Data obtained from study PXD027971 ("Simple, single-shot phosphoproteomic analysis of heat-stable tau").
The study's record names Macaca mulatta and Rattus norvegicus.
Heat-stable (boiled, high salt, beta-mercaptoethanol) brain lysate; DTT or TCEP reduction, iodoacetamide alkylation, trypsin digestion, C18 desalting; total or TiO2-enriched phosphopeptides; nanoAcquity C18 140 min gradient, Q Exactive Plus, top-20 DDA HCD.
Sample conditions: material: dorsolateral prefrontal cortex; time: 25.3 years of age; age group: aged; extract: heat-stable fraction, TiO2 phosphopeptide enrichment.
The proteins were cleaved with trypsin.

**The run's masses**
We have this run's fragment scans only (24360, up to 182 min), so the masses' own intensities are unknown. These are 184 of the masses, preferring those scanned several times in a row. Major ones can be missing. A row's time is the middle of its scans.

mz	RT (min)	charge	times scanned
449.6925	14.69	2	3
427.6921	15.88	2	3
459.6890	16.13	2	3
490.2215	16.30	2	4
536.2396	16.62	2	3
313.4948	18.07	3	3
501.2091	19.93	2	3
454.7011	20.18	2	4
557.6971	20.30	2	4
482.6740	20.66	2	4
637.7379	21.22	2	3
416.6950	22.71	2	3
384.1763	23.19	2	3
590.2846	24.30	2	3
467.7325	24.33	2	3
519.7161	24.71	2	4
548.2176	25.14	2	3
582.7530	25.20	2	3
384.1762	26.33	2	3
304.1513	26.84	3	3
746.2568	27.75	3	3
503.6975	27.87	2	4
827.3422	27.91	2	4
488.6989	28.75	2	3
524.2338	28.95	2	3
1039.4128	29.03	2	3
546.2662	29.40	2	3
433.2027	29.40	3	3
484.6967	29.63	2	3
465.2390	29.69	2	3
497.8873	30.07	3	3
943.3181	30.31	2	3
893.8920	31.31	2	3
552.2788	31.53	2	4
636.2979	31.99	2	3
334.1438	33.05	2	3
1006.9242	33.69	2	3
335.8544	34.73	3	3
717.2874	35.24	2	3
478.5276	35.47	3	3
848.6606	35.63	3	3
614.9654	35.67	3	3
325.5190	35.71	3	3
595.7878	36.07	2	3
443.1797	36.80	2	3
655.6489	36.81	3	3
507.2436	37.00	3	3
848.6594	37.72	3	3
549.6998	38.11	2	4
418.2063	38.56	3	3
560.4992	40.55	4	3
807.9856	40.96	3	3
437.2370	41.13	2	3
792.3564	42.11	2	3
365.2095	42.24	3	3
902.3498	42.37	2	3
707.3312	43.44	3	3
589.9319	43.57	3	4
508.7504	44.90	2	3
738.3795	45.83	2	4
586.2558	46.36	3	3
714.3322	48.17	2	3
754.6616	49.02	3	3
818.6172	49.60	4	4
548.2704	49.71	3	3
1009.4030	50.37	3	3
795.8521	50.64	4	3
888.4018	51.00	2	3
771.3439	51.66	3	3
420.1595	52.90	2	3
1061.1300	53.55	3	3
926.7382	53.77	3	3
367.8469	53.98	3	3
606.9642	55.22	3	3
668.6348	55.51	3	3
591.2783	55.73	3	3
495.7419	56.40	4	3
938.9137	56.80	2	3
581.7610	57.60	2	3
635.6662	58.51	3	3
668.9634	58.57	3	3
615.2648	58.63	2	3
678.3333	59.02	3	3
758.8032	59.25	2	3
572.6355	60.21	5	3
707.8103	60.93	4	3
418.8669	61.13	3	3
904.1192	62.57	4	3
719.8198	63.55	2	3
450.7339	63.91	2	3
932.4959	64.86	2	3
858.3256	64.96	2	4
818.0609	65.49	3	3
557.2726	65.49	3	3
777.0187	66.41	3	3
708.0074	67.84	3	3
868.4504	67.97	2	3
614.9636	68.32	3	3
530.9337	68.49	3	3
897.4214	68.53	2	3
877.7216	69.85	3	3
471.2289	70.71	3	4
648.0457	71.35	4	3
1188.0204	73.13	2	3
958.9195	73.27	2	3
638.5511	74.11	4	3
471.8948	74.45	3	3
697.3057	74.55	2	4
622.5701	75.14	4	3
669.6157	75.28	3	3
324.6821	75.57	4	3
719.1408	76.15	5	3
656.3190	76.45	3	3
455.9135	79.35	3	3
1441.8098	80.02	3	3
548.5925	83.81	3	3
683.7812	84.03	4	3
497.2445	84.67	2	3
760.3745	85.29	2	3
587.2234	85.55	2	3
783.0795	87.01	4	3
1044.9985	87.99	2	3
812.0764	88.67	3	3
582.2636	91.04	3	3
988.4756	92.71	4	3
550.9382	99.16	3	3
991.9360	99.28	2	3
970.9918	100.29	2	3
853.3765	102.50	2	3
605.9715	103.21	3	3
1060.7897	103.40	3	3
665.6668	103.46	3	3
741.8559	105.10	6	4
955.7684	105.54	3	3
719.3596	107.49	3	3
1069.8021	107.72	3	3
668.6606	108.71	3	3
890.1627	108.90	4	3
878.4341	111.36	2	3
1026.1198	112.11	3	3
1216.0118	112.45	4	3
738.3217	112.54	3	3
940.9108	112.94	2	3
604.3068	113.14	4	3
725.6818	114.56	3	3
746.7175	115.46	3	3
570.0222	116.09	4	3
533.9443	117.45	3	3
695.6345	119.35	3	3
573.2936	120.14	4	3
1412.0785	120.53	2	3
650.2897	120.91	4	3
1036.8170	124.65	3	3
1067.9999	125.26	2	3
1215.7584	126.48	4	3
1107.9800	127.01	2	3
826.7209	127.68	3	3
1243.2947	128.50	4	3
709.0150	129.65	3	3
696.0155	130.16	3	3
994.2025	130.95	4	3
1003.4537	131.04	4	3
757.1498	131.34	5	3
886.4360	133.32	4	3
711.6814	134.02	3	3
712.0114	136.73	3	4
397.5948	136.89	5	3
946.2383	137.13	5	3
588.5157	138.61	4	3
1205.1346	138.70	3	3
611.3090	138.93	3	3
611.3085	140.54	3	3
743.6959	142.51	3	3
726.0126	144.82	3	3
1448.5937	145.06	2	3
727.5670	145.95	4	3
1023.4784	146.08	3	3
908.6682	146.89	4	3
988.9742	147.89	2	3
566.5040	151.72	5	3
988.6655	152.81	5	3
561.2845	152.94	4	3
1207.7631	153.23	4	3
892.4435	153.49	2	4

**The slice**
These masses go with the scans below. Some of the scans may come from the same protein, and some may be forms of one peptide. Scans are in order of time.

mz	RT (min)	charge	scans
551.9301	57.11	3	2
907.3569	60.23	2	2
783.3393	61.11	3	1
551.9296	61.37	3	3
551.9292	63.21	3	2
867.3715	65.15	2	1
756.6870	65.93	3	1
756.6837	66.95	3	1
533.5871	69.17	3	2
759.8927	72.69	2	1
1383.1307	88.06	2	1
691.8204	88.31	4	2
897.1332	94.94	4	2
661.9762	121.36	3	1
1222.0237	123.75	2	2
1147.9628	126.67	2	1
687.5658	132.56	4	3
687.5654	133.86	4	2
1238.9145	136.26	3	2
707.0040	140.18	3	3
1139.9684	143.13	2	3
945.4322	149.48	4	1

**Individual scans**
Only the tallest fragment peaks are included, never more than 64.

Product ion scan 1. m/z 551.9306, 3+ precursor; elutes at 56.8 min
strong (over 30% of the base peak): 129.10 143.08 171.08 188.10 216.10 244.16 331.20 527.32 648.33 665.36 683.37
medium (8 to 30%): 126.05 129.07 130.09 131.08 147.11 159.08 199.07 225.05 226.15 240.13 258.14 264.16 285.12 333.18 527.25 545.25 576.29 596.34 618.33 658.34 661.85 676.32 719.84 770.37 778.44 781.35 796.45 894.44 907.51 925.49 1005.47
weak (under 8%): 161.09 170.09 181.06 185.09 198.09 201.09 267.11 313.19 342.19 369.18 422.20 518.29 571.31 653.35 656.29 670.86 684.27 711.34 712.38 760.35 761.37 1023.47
Fragment assignments:
ion	m/z
y1+ +K	147.11
y2+ +P	244.16
y3+ +S	331.20
y5+ +PV	527.32
y5++	264.16
y7+ +SS(ph)	781.35
y8+ +L	894.44
y9+ +E	1023.47
y10++ +K	576.29
y12++ +AE	676.32
y13++ +S	719.84
y14++ +T	770.37
b2+ +NT	216.10
b7+	760.35
y1-H2O+	129.10
y1-NH3+	130.09
y2-H2O+	226.15
y3-H2O+	313.19
y6-H3PO4+	596.34
y7-H3PO4+	683.37
y7-H3PO4++	342.19
y8-H3PO4+	796.45
y9-H3PO4+	925.49
y9-H2O+	1005.47
y13-H3PO4++	670.86
y14-H2O++	761.37
b2-H2O+	198.09
b2-NH3+	199.07
b3-H2O+	285.12
a2+	188.10
int(SA-CO)	131.08
int(SA)	159.08
int(SP)	185.09
int(AE)	201.09
int(EK-H2O)	240.13
int(EK)	258.14
Likeliest peptide: NTSAEKELSS(ph)PVSPK, probability 90%; alternatively NTSAEKELS(ph)SPVSPK, probability 10%
Localization is not certain.

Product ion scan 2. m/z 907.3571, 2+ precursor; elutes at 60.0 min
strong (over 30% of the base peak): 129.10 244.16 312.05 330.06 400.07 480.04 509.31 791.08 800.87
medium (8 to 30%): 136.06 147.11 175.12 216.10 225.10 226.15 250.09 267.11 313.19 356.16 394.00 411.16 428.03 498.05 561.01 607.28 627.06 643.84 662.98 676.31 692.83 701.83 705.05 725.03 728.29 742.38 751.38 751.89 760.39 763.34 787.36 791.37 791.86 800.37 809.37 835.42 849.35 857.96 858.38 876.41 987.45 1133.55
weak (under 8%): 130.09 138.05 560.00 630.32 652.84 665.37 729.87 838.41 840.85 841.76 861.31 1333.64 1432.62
Against scan 1, the neutral mass is about 159.93 Da heavier. The peaks in common include scan 1's b2+, y1+ and y2+.
Fragment assignments:
ion	m/z
y1+ +K	147.11
y2+ +P	244.16
y3+ +S(ph)	411.16
y5+ +PV	607.28
y7+ +SS(ph)	861.31
b2+ +NT	216.10
y1-H2O+	129.10
y1-NH3+	130.09
y2-H2O+	226.15
y3-H3PO4+	313.19
y5-H3PO4+	509.31
y6-H3PO4+	676.31
y7-H3PO4+	763.34
y8-H3PO4+	876.41
y10-H3PO4+	1133.55
y12-H3PO4+	1333.64
b4-H3PO4+	356.16
Likeliest peptide: NTS(ph)AEKELSS(ph)PVS(ph)PK, probability 75%; alternatively NT(ph)SAEKELSS(ph)PVS(ph)PK, probability 15%; alternatively NTS(ph)AEKELS(ph)SPVS(ph)PK, probability 5%
Localization is not certain.

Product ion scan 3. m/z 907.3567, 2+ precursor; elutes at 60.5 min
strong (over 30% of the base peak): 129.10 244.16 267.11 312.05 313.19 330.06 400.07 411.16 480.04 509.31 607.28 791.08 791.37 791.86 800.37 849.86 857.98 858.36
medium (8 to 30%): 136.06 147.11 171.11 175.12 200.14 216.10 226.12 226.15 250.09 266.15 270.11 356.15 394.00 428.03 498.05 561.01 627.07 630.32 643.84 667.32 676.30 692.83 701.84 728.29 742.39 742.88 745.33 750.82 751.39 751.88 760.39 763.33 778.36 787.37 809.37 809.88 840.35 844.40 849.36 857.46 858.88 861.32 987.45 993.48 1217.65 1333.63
Relative to scan 1, this peptide measures about 159.93 Da heavier. Shared peaks include that scan's b2+, y1+ and y2+.
Fragment assignments:
ion	m/z
y1+ +K	147.11
y2+ +P	244.16
y3+ +S(ph)	411.16
y5+ +PV	607.28
y7+ +SS(ph)	861.32
b2+ +NT	216.10
y1-H2O+	129.10
y2-H2O+	226.15
y3-H3PO4+	313.19
y5-H3PO4+	509.31
y6-H3PO4+	676.30
y7-H3PO4+	763.33
y12-H3PO4+	1333.63
y12-H3PO4++	667.32
y13-H3PO4++	750.82
b4-H3PO4+	356.15
parent-H3PO4++	858.36
Likeliest peptide: NTS(ph)AEKELSS(ph)PVS(ph)PK, probability 95%

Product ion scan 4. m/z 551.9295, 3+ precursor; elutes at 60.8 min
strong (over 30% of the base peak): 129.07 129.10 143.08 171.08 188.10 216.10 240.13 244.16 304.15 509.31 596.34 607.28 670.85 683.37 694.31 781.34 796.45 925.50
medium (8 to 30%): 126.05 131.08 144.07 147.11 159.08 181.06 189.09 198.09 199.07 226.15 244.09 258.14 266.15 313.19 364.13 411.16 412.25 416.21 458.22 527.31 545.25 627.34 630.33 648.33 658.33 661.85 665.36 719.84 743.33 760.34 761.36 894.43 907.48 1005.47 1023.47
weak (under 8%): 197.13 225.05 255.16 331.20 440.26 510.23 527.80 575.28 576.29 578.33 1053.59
Same precursor as scan 1, but 4 min later. A modification may sit on another residue here, which would move the fragments between the two sites. Recurring here: scan 1's b7+, y1+, y2+, y7+, y8+, y9+, y10++ and y13++.
Fragment assignments:
ion	m/z
y1+ +K	147.11
y2+ +P	244.16
y3+ +S(ph)	411.16
y4+ +V	510.23
y5+ +P	607.28
y5++	304.15
y6+ +S	694.31
y7+ +S	781.34
y8+ +L	894.43
y9+ +E	1023.47
y10++ +K	576.29
y13++ +SAE	719.84
b2+ +NT	216.10
b7+	760.34
y1-H2O+	129.10
y2-H2O+	226.15
y3-H3PO4+	313.19
y4-H3PO4+	412.25
y5-H3PO4+	509.31
y5-H3PO4++	255.16
y6-H3PO4+	596.34
y7-H3PO4+	683.37
y8-H3PO4+	796.45
y9-H3PO4+	925.50
y9-H2O+	1005.47
y10-H3PO4+	1053.59
y12-H3PO4++	627.34
y13-H3PO4++	670.85
y14-H2O++	761.36
b2-H2O+	198.09
b2-NH3+	199.07
a2+	188.10
int(SA-CO)	131.08
int(SA)	159.08
int(TS-H2O)	171.08
int(TS)	189.09
int(PV)	197.13
int(EK-H2O)	240.13
int(EK)	258.14
int(PVS(ph))	364.13
int(SAEK)	416.21
int(AEKE)	458.22
Likeliest peptide: NTSAEKELSSPVS(ph)PK, probability 99%

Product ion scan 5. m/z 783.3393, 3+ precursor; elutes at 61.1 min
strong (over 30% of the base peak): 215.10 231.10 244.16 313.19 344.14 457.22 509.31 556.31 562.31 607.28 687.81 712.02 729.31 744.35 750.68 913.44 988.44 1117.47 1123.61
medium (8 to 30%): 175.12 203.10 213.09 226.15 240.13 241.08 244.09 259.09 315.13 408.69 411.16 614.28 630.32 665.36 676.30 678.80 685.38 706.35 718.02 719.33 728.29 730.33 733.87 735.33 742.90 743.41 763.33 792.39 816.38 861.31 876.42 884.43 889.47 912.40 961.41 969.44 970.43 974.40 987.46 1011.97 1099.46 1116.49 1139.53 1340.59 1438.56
Relative to scan 3, this peptide measures about 534.30 Da heavier. The peaks in common include that scan's y2+, y3+, y5+ and y7+.
Fragment assignments:
ion	m/z
y2+ +PK	244.16
y3+ +S(ph)	411.16
y5+ +PV	607.28
y7+ +S(ph)S	861.31
y8+ +L	974.40
b2+ +EE	259.09
b6+	614.28
b7+ +N(deam)	729.31
b10+ +TSA	988.44
b11+ +E	1117.47
b13++ +KE	687.81
b14++ +L	744.35
b18++	969.44
y2-H2O+	226.15
y3-H3PO4+	313.19
y5-H3PO4+	509.31
y6-H2O+	676.30
y7-H3PO4+	763.33
y8-H3PO4+	876.42
b2-H2O+	241.08
b10-H2O+	970.43
b11-H2O+	1099.46
b13-H2O++	678.80
b14-H2O++	735.33
a2+	231.10
parent-H3PO4+++	750.68
Likeliest peptide: EEAAGRN(deam)TSAEKELS(ph)SPVS(ph)PK, probability 90%

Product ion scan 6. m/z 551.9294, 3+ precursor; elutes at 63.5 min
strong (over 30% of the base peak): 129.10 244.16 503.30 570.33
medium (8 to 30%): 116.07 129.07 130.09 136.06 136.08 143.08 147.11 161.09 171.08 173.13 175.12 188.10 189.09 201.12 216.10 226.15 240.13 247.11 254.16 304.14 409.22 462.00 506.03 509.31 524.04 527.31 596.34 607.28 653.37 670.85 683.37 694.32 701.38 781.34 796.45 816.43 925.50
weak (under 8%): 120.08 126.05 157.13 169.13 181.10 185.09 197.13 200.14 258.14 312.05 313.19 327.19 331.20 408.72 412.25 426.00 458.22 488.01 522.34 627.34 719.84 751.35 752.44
The same precursor as scan 4, but 3 min later. The peaks in common include scan 4's b2+, y1+, y2+, y5+, y5++, y6+, y7+ and y13++.
Fragment assignments:
ion	m/z
y1+ +K	147.11
y2+ +P	244.16
y5+ +PVS(ph)	607.28
y5++	304.14
y6+ +S	694.32
y7+ +S	781.34
y13++	719.84
b2+ +NT	216.10
y1-H2O+	129.10
y1-NH3+	130.09
y2-H2O+	226.15
y3-H3PO4+	313.19
y4-H3PO4+	412.25
y4-NH3++	247.11
y5-H3PO4+	509.31
y6-H3PO4+	596.34
y7-H3PO4+	683.37
y8-H3PO4+	796.45
y9-H3PO4+	925.50
y12-H3PO4++	627.34
y13-H3PO4++	670.85
a2+	188.10
Likeliest peptide: NTSAEKELSSPVS(ph)PK, probability 95%

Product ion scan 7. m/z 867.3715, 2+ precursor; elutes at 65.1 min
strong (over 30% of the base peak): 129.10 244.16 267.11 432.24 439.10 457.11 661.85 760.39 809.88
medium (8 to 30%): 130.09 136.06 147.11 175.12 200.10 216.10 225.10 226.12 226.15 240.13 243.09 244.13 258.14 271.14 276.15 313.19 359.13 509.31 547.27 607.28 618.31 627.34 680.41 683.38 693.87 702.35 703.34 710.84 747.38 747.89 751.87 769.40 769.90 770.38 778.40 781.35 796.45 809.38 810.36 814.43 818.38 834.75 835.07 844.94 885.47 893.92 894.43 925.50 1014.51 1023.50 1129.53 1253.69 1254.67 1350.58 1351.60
Relative to scan 1, this peptide measures about 79.96 Da heavier. Recurring here: that scan's b2+, y1+, y2+, y7+ and y8+. Moved by the same mass: scan 1's y5+ to 607.28.
Fragment assignments:
ion	m/z
y1+ +K	147.11
y2+ +P	244.16
y5+ +PVS(ph)	607.28
y7+ +SS	781.35
y8+ +L	894.43
b2+ +NT	216.10
y1-H2O+	129.10
y1-NH3+	130.09
y2-H2O+	226.15
y3-H3PO4+	313.19
y5-H3PO4+	509.31
y7-H3PO4+	683.38
y8-H3PO4+	796.45
y9-H3PO4+	925.50
y12-H3PO4++	627.34
y13-H3PO4++	710.84
parent-H3PO4++	818.38
Likeliest peptide: NTS(ph)AEKELSSPVS(ph)PK, probability 98%

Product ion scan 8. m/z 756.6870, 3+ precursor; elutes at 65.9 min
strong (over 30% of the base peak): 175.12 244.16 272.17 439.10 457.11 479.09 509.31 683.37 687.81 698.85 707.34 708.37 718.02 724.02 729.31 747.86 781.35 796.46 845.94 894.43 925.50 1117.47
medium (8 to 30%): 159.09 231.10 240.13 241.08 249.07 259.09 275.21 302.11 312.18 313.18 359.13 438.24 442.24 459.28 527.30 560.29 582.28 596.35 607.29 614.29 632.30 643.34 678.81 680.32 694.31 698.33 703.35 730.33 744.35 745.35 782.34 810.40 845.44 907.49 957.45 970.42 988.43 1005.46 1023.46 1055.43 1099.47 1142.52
Compared with scan 5, the neutral mass is about 79.96 Da lighter. Recurring here: that scan's b6+, b7+, b10+, b11+, b13++, b14++, y2+ and y5+. Shifted by that mass: scan 5's y7+ to 781.35, y8+ to 894.43.
Fragment assignments:
ion	m/z
y2+ +PK	244.16
y5+ +PVS(ph)	607.29
y6+ +S	694.31
y7+ +S	781.35
y8+ +L	894.43
y9+ +E	1023.46
y19++	1005.46
b2+ +EE	259.09
b6+	614.29
b7+ +N(deam)	729.31
b10+ +TSA	988.43
b11+ +E	1117.47
b13++ +KE	687.81
b14++ +L	744.35
y3-H3PO4+	313.18
y5-H3PO4+	509.31
y7-H3PO4+	683.37
y8-H3PO4+	796.46
y9-H3PO4+	925.50
y10-H3PO4++	527.30
y11-NH3++	632.30
b2-H2O+	241.08
b10-H2O+	970.42
b11-H2O+	1099.47
b13-H2O++	678.81
a2+	231.10
parent-H3PO4+++	724.02
Likeliest peptide: EEAAGRN(deam)TSAEKELSSPVS(ph)PK, probability 90%

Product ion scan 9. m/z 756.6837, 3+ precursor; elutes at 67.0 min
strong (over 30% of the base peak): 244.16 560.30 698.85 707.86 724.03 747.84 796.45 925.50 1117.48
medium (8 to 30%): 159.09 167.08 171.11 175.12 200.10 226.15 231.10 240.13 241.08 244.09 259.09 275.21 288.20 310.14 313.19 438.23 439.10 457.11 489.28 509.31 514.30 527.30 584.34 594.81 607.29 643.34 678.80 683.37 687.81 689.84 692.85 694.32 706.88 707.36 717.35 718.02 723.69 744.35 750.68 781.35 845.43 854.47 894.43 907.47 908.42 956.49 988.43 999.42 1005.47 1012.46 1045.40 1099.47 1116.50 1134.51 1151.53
Same precursor as scan 8. Shared peaks include scan 8's b13++, b14++, y2+, y5+, y6+, y7+, y8+ and y19++.
Fragment assignments:
ion	m/z
y2+ +PK	244.16
y5+ +PVS(ph)	607.29
y6+ +S	694.32
y7+ +S	781.35
y8+ +L	894.43
y19++	1005.47
b2+ +EE	259.09
b10+	988.43
b11+ +E	1117.48
b13++ +KE	687.81
b14++ +L	744.35
y2-H2O+	226.15
y3-H3PO4+	313.19
y5-H3PO4+	509.31
y7-H3PO4+	683.37
y8-H3PO4+	796.45
y9-H3PO4+	925.50
y10-H3PO4++	527.30
y19-H3PO4++	956.49
b2-H2O+	241.08
b11-H2O+	1099.47
b13-H2O++	678.80
b20-H3PO4++	1012.46
a2+	231.10
parent-H3PO4+++	724.03
parent-H2O+++	750.68
int(AAG)	200.10
Likeliest peptide: EEAAGRN(deam)TSAEKELSSPVS(ph)PK, probability 90%

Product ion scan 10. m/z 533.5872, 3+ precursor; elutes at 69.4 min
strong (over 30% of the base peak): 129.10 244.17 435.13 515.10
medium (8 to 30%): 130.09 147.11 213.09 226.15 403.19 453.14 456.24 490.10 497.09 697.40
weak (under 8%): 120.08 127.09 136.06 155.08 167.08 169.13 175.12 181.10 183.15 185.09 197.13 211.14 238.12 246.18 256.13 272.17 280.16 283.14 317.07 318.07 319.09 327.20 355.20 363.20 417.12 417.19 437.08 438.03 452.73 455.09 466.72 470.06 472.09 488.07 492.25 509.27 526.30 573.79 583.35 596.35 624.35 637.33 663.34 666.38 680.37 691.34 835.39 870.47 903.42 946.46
Fragment assignments:
ion	m/z
y1+ +K	147.11
y2+ +P	244.17
y4+ +PD	456.24
y6+ +PI	666.38
y7++ +S(ph)	417.19
b2+ +VP	197.13
b4+ +SA	355.20
b6+ +PG	509.27
b7+ +Q	637.33
y1-H2O+	129.10
y1-NH3+	130.09
y2-H2O+	226.15
y11-H3PO4++	573.79
b9-H3PO4+	835.39
a2+	169.13
a4+	327.20
int(PSA-H2O)	238.12
int(PSA)	256.13
int(PGQ)	283.14
Likeliest peptide: VPSAPGQES(ph)PIPDPK, probability 99%

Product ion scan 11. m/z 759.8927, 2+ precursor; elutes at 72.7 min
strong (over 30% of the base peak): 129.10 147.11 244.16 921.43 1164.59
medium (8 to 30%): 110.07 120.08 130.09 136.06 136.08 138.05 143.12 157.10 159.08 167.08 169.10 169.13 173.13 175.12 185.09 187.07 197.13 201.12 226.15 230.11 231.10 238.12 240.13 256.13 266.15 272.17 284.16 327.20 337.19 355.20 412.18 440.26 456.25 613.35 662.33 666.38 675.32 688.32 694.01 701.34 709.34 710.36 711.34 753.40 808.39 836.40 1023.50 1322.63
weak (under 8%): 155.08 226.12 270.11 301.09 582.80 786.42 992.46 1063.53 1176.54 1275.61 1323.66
Relative to scan 10, this peptide measures about 79.97 Da lighter. Recurring here: scan 10's b2+, b4+, y1+, y2+, y4+ and y6+.
Fragment assignments:
ion	m/z
y1+ +K	147.11
y2+ +P	244.16
y4+ +PD	456.25
y6+ +PI	666.38
y7+ +S	753.40
y11+	1164.59
y11++	582.80
y14++ +PSA	710.36
b2+ +VP	197.13
b3+ +S	284.16
b4+ +A	355.20
b11+	1063.53
b13+ +PD	1275.61
y1-H2O+	129.10
y1-NH3+	130.09
y2-H2O+	226.15
b3-H2O+	266.15
b4-H2O+	337.19
a2+	169.13
a4+	327.20
int(APG)	226.12
int(PSA-H2O)	238.12
int(PSA)	256.13
int(PGQE)	412.18
Likeliest peptide: VPSAPGQESPIPDPK, probability 99%

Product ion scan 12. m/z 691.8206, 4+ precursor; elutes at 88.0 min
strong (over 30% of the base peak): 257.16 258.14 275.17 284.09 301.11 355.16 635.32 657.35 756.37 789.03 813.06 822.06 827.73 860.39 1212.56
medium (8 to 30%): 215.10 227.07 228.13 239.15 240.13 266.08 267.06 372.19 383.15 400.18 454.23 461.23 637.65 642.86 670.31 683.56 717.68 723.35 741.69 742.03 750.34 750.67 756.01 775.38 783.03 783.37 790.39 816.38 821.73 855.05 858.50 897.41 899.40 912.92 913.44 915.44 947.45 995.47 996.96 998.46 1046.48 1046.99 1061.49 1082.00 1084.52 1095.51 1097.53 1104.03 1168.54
Fragment assignments:
ion	m/z
y2+ +QK	275.17
y4+ +GE	461.23
y6+ +PV	657.35
y8+ +EE	915.44
y11++ +PTR	635.32
y16+++	670.31
y18+++ +QE	756.01
y19+++ +V	789.03
y20+++ +V	822.06
y21+++ +D	860.39
b3+ +GQD	301.11
b4+ +V	400.18
y2-H2O+	257.16
y2-NH3+	258.14
y18-H3PO4++	1084.52
b3-NH3+	284.09
b4-NH3+	383.15
a4+	372.19
int(DV)	215.10
int(VQ)	228.13
Likeliest peptide: GQDVVQEWRETS(ph)PTREEPVGEQK, probability 80%; alternatively GQDVVQEWRET(ph)SPTREEPVGEQK, probability 10%
Localization is not certain.

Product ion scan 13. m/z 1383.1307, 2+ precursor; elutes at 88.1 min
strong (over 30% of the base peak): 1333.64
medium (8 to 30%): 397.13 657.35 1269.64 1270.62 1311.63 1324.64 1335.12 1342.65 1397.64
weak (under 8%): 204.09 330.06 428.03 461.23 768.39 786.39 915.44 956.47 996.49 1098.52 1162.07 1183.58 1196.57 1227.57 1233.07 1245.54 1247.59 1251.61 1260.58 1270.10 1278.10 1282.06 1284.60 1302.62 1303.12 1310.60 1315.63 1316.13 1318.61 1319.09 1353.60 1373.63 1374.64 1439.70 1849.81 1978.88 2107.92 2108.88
Fragment assignments:
ion	m/z
y4+	461.23
y6+ +PV	657.35
y7+ +E	786.39
y8+ +E	915.44
y11+ +PTR	1269.64
b9+	1098.52
b10+ +E	1227.57
b15+	1849.81
b16+ +E	1978.88
b17+ +E	2107.92
b21++	1245.54
y7-H2O+	768.39
y11-H2O+	1251.61
y13-H3PO4+	1439.70
y20-H3PO4++	1183.58
b11-H2O+	1310.60
b12-H3PO4+	1397.64
b21-H3PO4++	1196.57
b22-H3PO4++	1260.58
parent-H3PO4++	1333.64
parent-H2O++	1373.63
Likeliest peptide: GQDVVQEWRETS(ph)PTREEPVGEQK selected as M+1, probability 85%; alternatively none of these, probability 15%

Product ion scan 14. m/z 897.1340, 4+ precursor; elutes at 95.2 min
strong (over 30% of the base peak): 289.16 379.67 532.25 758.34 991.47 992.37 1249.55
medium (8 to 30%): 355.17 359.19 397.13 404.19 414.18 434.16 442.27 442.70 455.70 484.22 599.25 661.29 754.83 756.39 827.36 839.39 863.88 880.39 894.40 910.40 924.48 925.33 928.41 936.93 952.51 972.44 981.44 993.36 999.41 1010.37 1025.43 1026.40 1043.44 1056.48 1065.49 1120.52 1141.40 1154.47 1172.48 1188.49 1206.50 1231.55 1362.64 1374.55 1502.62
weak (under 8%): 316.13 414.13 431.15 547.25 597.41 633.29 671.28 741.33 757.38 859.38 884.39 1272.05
Fragment assignments:
ion	m/z
y2+ +NR	289.16
y3+ +D	404.19
y4+ +Q	532.25
y5+ +E	661.29
y6+ +P	758.34
y6++	379.67
y7+ +S(ph)	925.33
y9+ +DT	1141.40
y22+++	859.38
b8+	1010.37
b10+ +PV	1206.50
b17++	981.44
b19++ +PA	1065.49
y7-H3PO4+	827.36
y7-H3PO4++	414.18
y8-H3PO4+	928.41
y9-H3PO4+	1043.44
y10-H3PO4+	1172.48
b8-H2O+	992.37
b8-NH3+	993.36
b10-H2O+	1188.49
b12-H2O+	1374.55
b13-H2O+	1502.62
b15-H2O++	880.39
b16-H2O++	936.93
b17-H2O++	972.44
b19-H2O++	1056.48
b22-NH3++	1272.05
int(WE)	316.13
int(PAW)	355.17
int(WED)	431.15
int(KELA)	442.27
int(PAWE)	484.22
int(PAWED)	599.25
Likeliest peptide: ETS(ph)PTREEPVGEQKELAPAWEDTS(ph)PEQDNR, probability 70%; alternatively ET(ph)SPTREEPVGEQKELAPAWEDTS(ph)PEQDNR, probability 10%; alternatively ETSPT(ph)REEPVGEQKELAPAWEDTS(ph)PEQDNR, probability 10%
Localization is not certain.

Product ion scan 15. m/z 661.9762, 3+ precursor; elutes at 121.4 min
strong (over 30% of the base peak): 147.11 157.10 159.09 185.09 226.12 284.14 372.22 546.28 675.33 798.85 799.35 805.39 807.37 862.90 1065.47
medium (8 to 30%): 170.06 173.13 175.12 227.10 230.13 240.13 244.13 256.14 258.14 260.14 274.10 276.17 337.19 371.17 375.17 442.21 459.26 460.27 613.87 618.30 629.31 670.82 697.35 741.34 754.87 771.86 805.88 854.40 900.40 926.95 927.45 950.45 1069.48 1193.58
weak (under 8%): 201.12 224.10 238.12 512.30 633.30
Fragment assignments:
ion	m/z
y1+ +K	147.11
y3+ +PQ	372.22
y4+ +S	459.26
y4++	230.13
y5+ +S	546.28
y6+ +E	675.33
y8+ +FQ	950.45
y9+ +D	1065.47
y10+ +K	1193.58
y11++ +F	670.82
y13++ +SD	771.86
y14++ +A	807.37
y15++ +W	900.40
b2+ +SP	185.09
b3+ +W	371.17
b4+ +A	442.21
y2-NH3+	258.14
y14-NH3++	798.85
a2+	157.10
int(PQ)	226.12
int(KD)	244.13
int(PW-CO)	256.14
int(ASD)	274.10
int(FK)	276.17
int(PW)	284.14
immonium W	159.09
y14-NH3++ isotope	799.35
Likeliest peptide: SPWASDFKDFQESSPQK, probability 99%

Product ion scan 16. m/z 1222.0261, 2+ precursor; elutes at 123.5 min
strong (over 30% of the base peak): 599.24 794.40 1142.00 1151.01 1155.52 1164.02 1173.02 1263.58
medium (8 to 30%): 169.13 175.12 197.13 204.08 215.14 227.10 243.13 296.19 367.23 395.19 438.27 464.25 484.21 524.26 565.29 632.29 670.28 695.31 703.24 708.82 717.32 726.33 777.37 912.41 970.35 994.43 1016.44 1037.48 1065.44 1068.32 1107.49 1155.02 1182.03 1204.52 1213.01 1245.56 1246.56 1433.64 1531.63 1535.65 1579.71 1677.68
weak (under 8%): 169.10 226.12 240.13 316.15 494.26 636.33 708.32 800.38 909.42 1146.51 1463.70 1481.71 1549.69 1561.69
Fragment assignments:
ion	m/z
y1+ +R	175.12
y3+ +YW	524.26
y5+ +NR	794.40
y6+ +D	909.42
y7+ +Q	1037.48
y9+ +PE	1263.58
y9++	632.29
y11+ +TS(ph)	1531.63
y16++	1065.44
b2+ +EL	243.13
b8+	912.41
y5-NH3+	777.37
y9-H2O+	1245.56
y9-NH3+	1246.56
y11-H3PO4+	1433.64
y11-H3PO4++	717.32
y16-H3PO4++	1016.44
b5-H2O+	464.25
a2+	215.14
parent-H3PO4++	1173.02
parent-H2O++	1213.01
int(AP)	169.10
int(PE)	227.10
int(APA)	240.13
int(PAWE)	484.21
int(PAWED)	599.24
Likeliest peptide: ELAPAWEDTS(ph)PEQDNRYWR, probability 98%

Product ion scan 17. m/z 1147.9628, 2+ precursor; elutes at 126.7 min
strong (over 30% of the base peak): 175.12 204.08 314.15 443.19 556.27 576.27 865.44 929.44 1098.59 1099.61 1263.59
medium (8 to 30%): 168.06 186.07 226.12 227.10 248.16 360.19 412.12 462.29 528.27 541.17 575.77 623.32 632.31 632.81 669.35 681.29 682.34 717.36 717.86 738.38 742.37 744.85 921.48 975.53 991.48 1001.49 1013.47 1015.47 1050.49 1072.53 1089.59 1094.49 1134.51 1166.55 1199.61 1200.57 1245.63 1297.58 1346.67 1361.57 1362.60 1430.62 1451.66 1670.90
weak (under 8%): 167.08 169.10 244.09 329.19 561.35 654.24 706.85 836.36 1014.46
Fragment assignments:
ion	m/z
y1+ +R	175.12
y3+ +GQ	360.19
y8+	929.44
y12+	1361.57
y12++	681.29
b3+ +S(ph)PF	412.12
b4+ +E	541.17
b5+ +I	654.24
y8-CH4SO+	865.44
y11-H3PO4+	1166.55
y12-H3PO4+	1263.59
y12-CH4SO+	1297.58
y12-H3PO4++	632.31
y18-H3PO4++	1015.47
b2-H3PO4+	167.08
b3-H3PO4+	314.15
b4-H3PO4+	443.19
b5-H3PO4+	556.27
b6-H3PO4+	669.35
y12-H3PO4++ isotope	632.81
Likeliest peptide: S(ph)PFEIIS(ph)PPAS(ph)PPEM(ox)VGQR, probability 70%; alternatively S(ph)PFEIIS(ph)PPAS(ph)P(ox)PEMVGQR, probability 10%; alternatively S(ph)PFEIIS(ph)PPAS(ph)PP(ox)EMVGQR, probability 10%
Localization is not certain.

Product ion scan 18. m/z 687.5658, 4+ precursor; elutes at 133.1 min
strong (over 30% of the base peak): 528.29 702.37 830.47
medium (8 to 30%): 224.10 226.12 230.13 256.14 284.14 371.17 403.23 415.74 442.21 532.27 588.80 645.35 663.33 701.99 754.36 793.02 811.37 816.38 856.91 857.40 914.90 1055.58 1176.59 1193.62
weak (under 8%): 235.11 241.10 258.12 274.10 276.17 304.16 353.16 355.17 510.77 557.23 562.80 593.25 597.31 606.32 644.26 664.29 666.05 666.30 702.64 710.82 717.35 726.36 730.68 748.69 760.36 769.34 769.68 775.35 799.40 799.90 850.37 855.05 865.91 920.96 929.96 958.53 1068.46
Fragment assignments:
ion	m/z
y2+ +ER	304.16
y3+ +V	403.23
y4+ +E	532.27
y5+ +L	645.35
y6+ +G	702.37
y7+ +K	830.47
y7++	415.74
y8+ +Q	958.53
y9+ +P	1055.58
y9++	528.29
y15++	914.90
y17+++ +FK	701.99
y19+++ +SD	769.34
y20+++ +A	793.02
y21+++ +W	855.05
b3+ +SPW	371.17
b4+ +A	442.21
b6+ +SD	644.26
y4-NH3++	258.12
y10-H3PO4++	562.80
y11-H3PO4++	606.32
y13-NH3++	775.35
y15-H3PO4++	865.91
y16-H3PO4++	929.96
b3-H2O+	353.16
int(PQ)	226.12
int(PW-CO)	256.14
int(ASD)	274.10
int(FK)	276.17
int(PW)	284.14
int(PWA)	355.17
int(PWASD)	557.23
Likeliest peptide: SPWASDFKDFQESS(ph)PQKGLEVER, probability 95%

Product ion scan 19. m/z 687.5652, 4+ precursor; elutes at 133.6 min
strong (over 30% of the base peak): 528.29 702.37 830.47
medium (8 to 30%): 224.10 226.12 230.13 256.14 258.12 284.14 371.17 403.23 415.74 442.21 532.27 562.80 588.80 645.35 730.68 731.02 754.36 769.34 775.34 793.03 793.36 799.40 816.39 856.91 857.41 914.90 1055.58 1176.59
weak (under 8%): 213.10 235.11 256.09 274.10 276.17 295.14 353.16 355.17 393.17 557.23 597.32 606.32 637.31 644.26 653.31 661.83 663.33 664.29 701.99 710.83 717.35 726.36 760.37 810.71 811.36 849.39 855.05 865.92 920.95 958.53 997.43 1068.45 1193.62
Same precursor as scan 18. Shared peaks include scan 18's y8+, y9+, y9++, y15++, y17+++, y19+++, y20+++ and y21+++.
Fragment assignments:
ion	m/z
y3+ +VER	403.23
y4+ +E	532.27
y5+ +L	645.35
y6+ +G	702.37
y7+ +K	830.47
y7++	415.74
y8+ +Q	958.53
y9+ +P	1055.58
y9++	528.29
y15++	914.90
y17+++ +FK	701.99
y19+++ +SD	769.34
y20+++ +A	793.03
y21+++ +W	855.05
b3+ +SPW	371.17
b4+ +A	442.21
b6+ +SD	644.26
y4-NH3++	258.12
y10-H3PO4++	562.80
y11-H3PO4++	606.32
y12-H2O++	710.83
y13-NH3++	775.34
y15-H3PO4++	865.92
b3-H2O+	353.16
int(PQ)	226.12
int(ASD-H2O)	256.09
int(PW-CO)	256.14
int(ASD)	274.10
int(FK)	276.17
int(PW)	284.14
int(PWA)	355.17
int(PWASD)	557.23
y20+++ isotope	793.36
Likeliest peptide: SPWASDFKDFQESS(ph)PQKGLEVER, probability 95%; alternatively SPWASDFKDFQES(ph)SPQKGLEVER, probability 5%
Localization is not certain.

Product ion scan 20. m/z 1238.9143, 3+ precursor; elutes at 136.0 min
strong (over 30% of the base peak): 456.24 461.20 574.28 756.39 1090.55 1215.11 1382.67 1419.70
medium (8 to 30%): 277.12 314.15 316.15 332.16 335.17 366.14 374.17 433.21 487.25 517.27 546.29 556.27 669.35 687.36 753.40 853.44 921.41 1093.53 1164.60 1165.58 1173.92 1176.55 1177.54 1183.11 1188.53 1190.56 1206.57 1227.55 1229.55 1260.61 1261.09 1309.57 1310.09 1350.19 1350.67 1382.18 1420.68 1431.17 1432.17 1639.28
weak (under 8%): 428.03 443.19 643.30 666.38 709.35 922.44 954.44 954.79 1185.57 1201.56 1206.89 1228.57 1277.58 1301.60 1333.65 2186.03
Against scan 11, the neutral mass is about 2195.95 Da heavier. The peaks in common include that scan's y4+, y6+ and y7+.
Fragment assignments:
ion	m/z
y4+	456.24
y6+ +PI	666.38
y7+ +S	753.40
y14+	1419.70
y23++	1215.11
y27++	1431.17
y32+++	1177.54
b3+ +SPF	332.16
b4+ +E	461.20
b5+ +I	574.28
b6+ +I	687.36
y23-CH4SO++	1183.11
y23-NH3++	1206.57
y26-H3PO4++	1333.65
y27-H3PO4++	1382.18
b3-H2O+	314.15
b4-H2O+	443.19
b5-H2O+	556.27
b6-H2O+	669.35
b7-H3PO4+	756.39
b8-H3PO4+	853.44
b11-H3PO4+	1188.53
a4+	433.21
a5+	546.29
int(FE)	277.12
int(PFE)	374.17
int(PFEI)	487.25
y27-H3PO4++ isotope	1382.67
Likeliest peptide: SPFEIIS(ph)PPAS(ph)PPEM(ox)VGQRVPSAPGQESPIPDPK, probability 90%

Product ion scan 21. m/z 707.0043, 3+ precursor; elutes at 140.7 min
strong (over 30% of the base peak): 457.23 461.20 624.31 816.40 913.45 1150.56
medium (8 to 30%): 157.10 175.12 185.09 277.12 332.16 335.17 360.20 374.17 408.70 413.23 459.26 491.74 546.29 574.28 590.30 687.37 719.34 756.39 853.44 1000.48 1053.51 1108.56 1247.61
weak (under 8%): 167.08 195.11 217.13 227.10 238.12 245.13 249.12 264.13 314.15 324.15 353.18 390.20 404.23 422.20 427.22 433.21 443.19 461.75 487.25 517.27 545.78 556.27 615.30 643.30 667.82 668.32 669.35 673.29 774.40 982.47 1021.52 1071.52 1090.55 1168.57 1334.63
Relative to scan 20, the neutral mass is about 1595.73 Da lighter. Shared peaks include that scan's b3+, b4+, b5+ and b6+.
Fragment assignments:
ion	m/z
y1+ +R	175.12
y3+ +GQ	360.20
y4+ +V	459.26
y5+ +M	590.30
y6+ +E	719.34
y7+ +P	816.40
y7++	408.70
y8+ +P	913.45
y8++	457.23
y12++	673.29
b2+ +SP	185.09
b3+ +F	332.16
b4+ +E	461.20
b5+ +I	574.28
b6+ +I	687.37
b7+ +S	774.40
y9-H3PO4+	982.47
y9-H3PO4++	491.74
y10-H3PO4+	1053.51
y11-H3PO4+	1150.56
y12-H3PO4+	1247.61
y12-H3PO4++	624.31
y13-H3PO4+	1334.63
y13-H3PO4++	667.82
b2-H2O+	167.08
b3-H2O+	314.15
b4-H2O+	443.19
b5-H2O+	556.27
b6-H2O+	669.35
b7-H2O+	756.39
b8-H2O+	853.44
b10-H2O+	1021.52
b11-H3PO4+	1108.56
a2+	157.10
a4+	433.21
a5+	546.29
int(PP)	195.11
int(PF-CO)	217.13
int(PE)	227.10
int(PF)	245.13
int(FE-CO)	249.12
int(FE)	277.12
int(PPE)	324.15
int(SPPA)	353.18
int(PFE)	374.17
int(FEI)	390.20
int(PFEI)	487.25
y13-H3PO4++ isotope	668.32
Likeliest peptide: SPFEIISPPAS(ph)PPEMVGQR, probability 98%

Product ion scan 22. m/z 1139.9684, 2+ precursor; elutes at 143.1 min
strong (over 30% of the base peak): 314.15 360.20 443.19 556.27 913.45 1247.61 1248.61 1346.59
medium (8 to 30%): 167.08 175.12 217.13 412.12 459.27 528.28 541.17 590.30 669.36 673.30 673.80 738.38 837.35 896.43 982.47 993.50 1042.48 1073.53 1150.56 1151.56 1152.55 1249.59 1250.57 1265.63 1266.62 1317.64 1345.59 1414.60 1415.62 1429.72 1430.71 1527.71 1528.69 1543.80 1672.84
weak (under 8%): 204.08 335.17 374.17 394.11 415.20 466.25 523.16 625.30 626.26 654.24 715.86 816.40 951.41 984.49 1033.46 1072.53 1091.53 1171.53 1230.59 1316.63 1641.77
Compared with scan 21, this peptide measures about 159.93 Da heavier. Shared peaks include scan 21's y1+, y3+, y4+, y5+, y7+, y8+ and y12++.
Fragment assignments:
ion	m/z
y1+ +R	175.12
y3+ +GQ	360.20
y4+ +V	459.27
y5+ +M	590.30
y7+ +PE	816.40
y8+ +P	913.45
y12+	1345.59
y12++	673.30
b3+ +S(ph)PF	412.12
b4+ +E	541.17
b5+ +I	654.24
y8-NH3+	896.43
y9-H3PO4+	982.47
y11-H3PO4+	1150.56
y12-H3PO4+	1247.61
y13-H3PO4+	1414.60
b2-H3PO4+	167.08
b3-H3PO4+	314.15
b3-H2O+	394.11
b4-H3PO4+	443.19
b4-H2O+	523.16
b5-H3PO4+	556.27
b6-H3PO4+	669.36
a5+	626.26
int(PFE)	374.17
y12++ isotope	673.80
y11-H3PO4+ isotope	1151.56
y12-H3PO4+ isotope	1248.61
y12+ isotope	1346.59
Likeliest peptide: S(ph)PFEIIS(ph)PPAS(ph)PPEMVGQR, probability 95%

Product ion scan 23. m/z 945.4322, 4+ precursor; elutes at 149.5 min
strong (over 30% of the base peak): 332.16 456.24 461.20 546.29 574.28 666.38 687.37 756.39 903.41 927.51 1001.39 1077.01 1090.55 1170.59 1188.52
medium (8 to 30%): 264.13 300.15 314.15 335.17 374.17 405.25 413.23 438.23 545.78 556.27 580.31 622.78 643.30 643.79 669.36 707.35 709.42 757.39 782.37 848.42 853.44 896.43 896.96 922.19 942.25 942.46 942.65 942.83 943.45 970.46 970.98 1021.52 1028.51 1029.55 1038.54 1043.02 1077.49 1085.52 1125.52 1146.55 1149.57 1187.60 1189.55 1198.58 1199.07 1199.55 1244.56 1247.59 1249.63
Compared with scan 20, this peptide measures about 63.98 Da heavier. Recurring here: that scan's b3+, b4+, b5+, b6+, y4+ and y6+.
Fragment assignments:
ion	m/z
y4+	456.24
y6+ +PI	666.38
y11+	1244.56
y11++	622.78
y18++	970.46
y20++ +MV	1085.52
b3+ +SPF	332.16
b4+ +E	461.20
b5+ +I	574.28
b6+ +I	687.37
y4-H2O+	438.23
y20-NH3++	1077.01
y22-H3PO4++	1149.57
y22-H2O++	1189.55
b3-H2O+	314.15
b5-H2O+	556.27
b6-H2O+	669.36
b7-H3PO4+	756.39
b8-H3PO4+	853.44
b11-H3PO4+	1188.52
a5+	546.29
int(PFE)	374.17
Likeliest peptide: SPFEIIS(ph)PPAS(ph)PPEMVGQRVPSAPGQES(ph)PIPDPK, probability 80%; alternatively none of these, probability 20%

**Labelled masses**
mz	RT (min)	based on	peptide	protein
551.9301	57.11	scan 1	NTSAEKELSS(ph)PVSPK (site uncertain)	Microtubule associated protein 1A (G7MX09)
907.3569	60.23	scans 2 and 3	NTS(ph)AEKELSS(ph)PVS(ph)PK	Microtubule associated protein 1A (G7MX09)
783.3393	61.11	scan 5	EEAAGRN(deam)TSAEKELS(ph)SPVS(ph)PK	Microtubule associated protein 1A (G7MX09)
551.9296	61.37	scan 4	NTSAEKELSSPVS(ph)PK	Microtubule associated protein 1A (G7MX09)
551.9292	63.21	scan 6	NTSAEKELSSPVS(ph)PK	Microtubule associated protein 1A (G7MX09)
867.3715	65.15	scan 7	NTS(ph)AEKELSSPVS(ph)PK	Microtubule associated protein 1A (G7MX09)
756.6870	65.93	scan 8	EEAAGRN(deam)TSAEKELSSPVS(ph)PK	Microtubule associated protein 1A (G7MX09)
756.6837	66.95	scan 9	EEAAGRN(deam)TSAEKELSSPVS(ph)PK	Microtubule associated protein 1A (G7MX09)
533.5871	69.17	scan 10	VPSAPGQES(ph)PIPDPK	Microtubule associated protein 1A (G7MX09)
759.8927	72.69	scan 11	VPSAPGQESPIPDPK	Microtubule associated protein 1A (G7MX09)
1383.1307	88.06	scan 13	GQDVVQEWRETS(ph)PTREEPVGEQK selected as M+1	Microtubule associated protein 1A (G7MX09)
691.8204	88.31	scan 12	GQDVVQEWRETS(ph)PTREEPVGEQK (site uncertain)	Microtubule associated protein 1A (G7MX09)
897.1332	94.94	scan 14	ETS(ph)PTREEPVGEQKELAPAWEDTS(ph)PEQDNR (site uncertain)	Microtubule associated protein 1A (G7MX09)
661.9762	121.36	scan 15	SPWASDFKDFQESSPQK	Microtubule associated protein 1A (G7MX09)
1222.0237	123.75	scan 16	ELAPAWEDTS(ph)PEQDNRYWR	Microtubule associated protein 1A (G7MX09)
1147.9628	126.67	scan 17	S(ph)PFEIIS(ph)PPAS(ph)PPEM(ox)VGQR (site uncertain)	Microtubule associated protein 1A (G7MX09)
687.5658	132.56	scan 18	SPWASDFKDFQESS(ph)PQKGLEVER	Microtubule associated protein 1A (G7MX09)
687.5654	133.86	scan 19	SPWASDFKDFQESS(ph)PQKGLEVER (site uncertain)	Microtubule associated protein 1A (G7MX09)
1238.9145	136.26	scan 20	SPFEIIS(ph)PPAS(ph)PPEM(ox)VGQRVPSAPGQESPIPDPK	Microtubule associated protein 1A (G7MX09)
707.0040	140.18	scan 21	SPFEIISPPAS(ph)PPEMVGQR	Microtubule associated protein 1A (G7MX09)
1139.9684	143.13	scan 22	S(ph)PFEIIS(ph)PPAS(ph)PPEMVGQR	Microtubule associated protein 1A (G7MX09)
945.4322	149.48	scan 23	SPFEIIS(ph)PPAS(ph)PPEMVGQRVPSAPGQES(ph)PIPDPK (uncertain)	Microtubule associated protein 1A (G7MX09), if the peptide is right

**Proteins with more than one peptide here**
- Scans 1, 2, 3, 4, 5, 6, 7, 8, 9, 10, 11, 12, 13, 14, 15, 16, 17, 18, 19, 20, 21 and 22: 10 peptides of Microtubule associated protein 1A (EGK_17426, G7MX09). These scans cover residues 1924-1965, 2030-2052, 2072-2105 and 2285-2305 of its 2992 residues. Scan 23 may belong here too.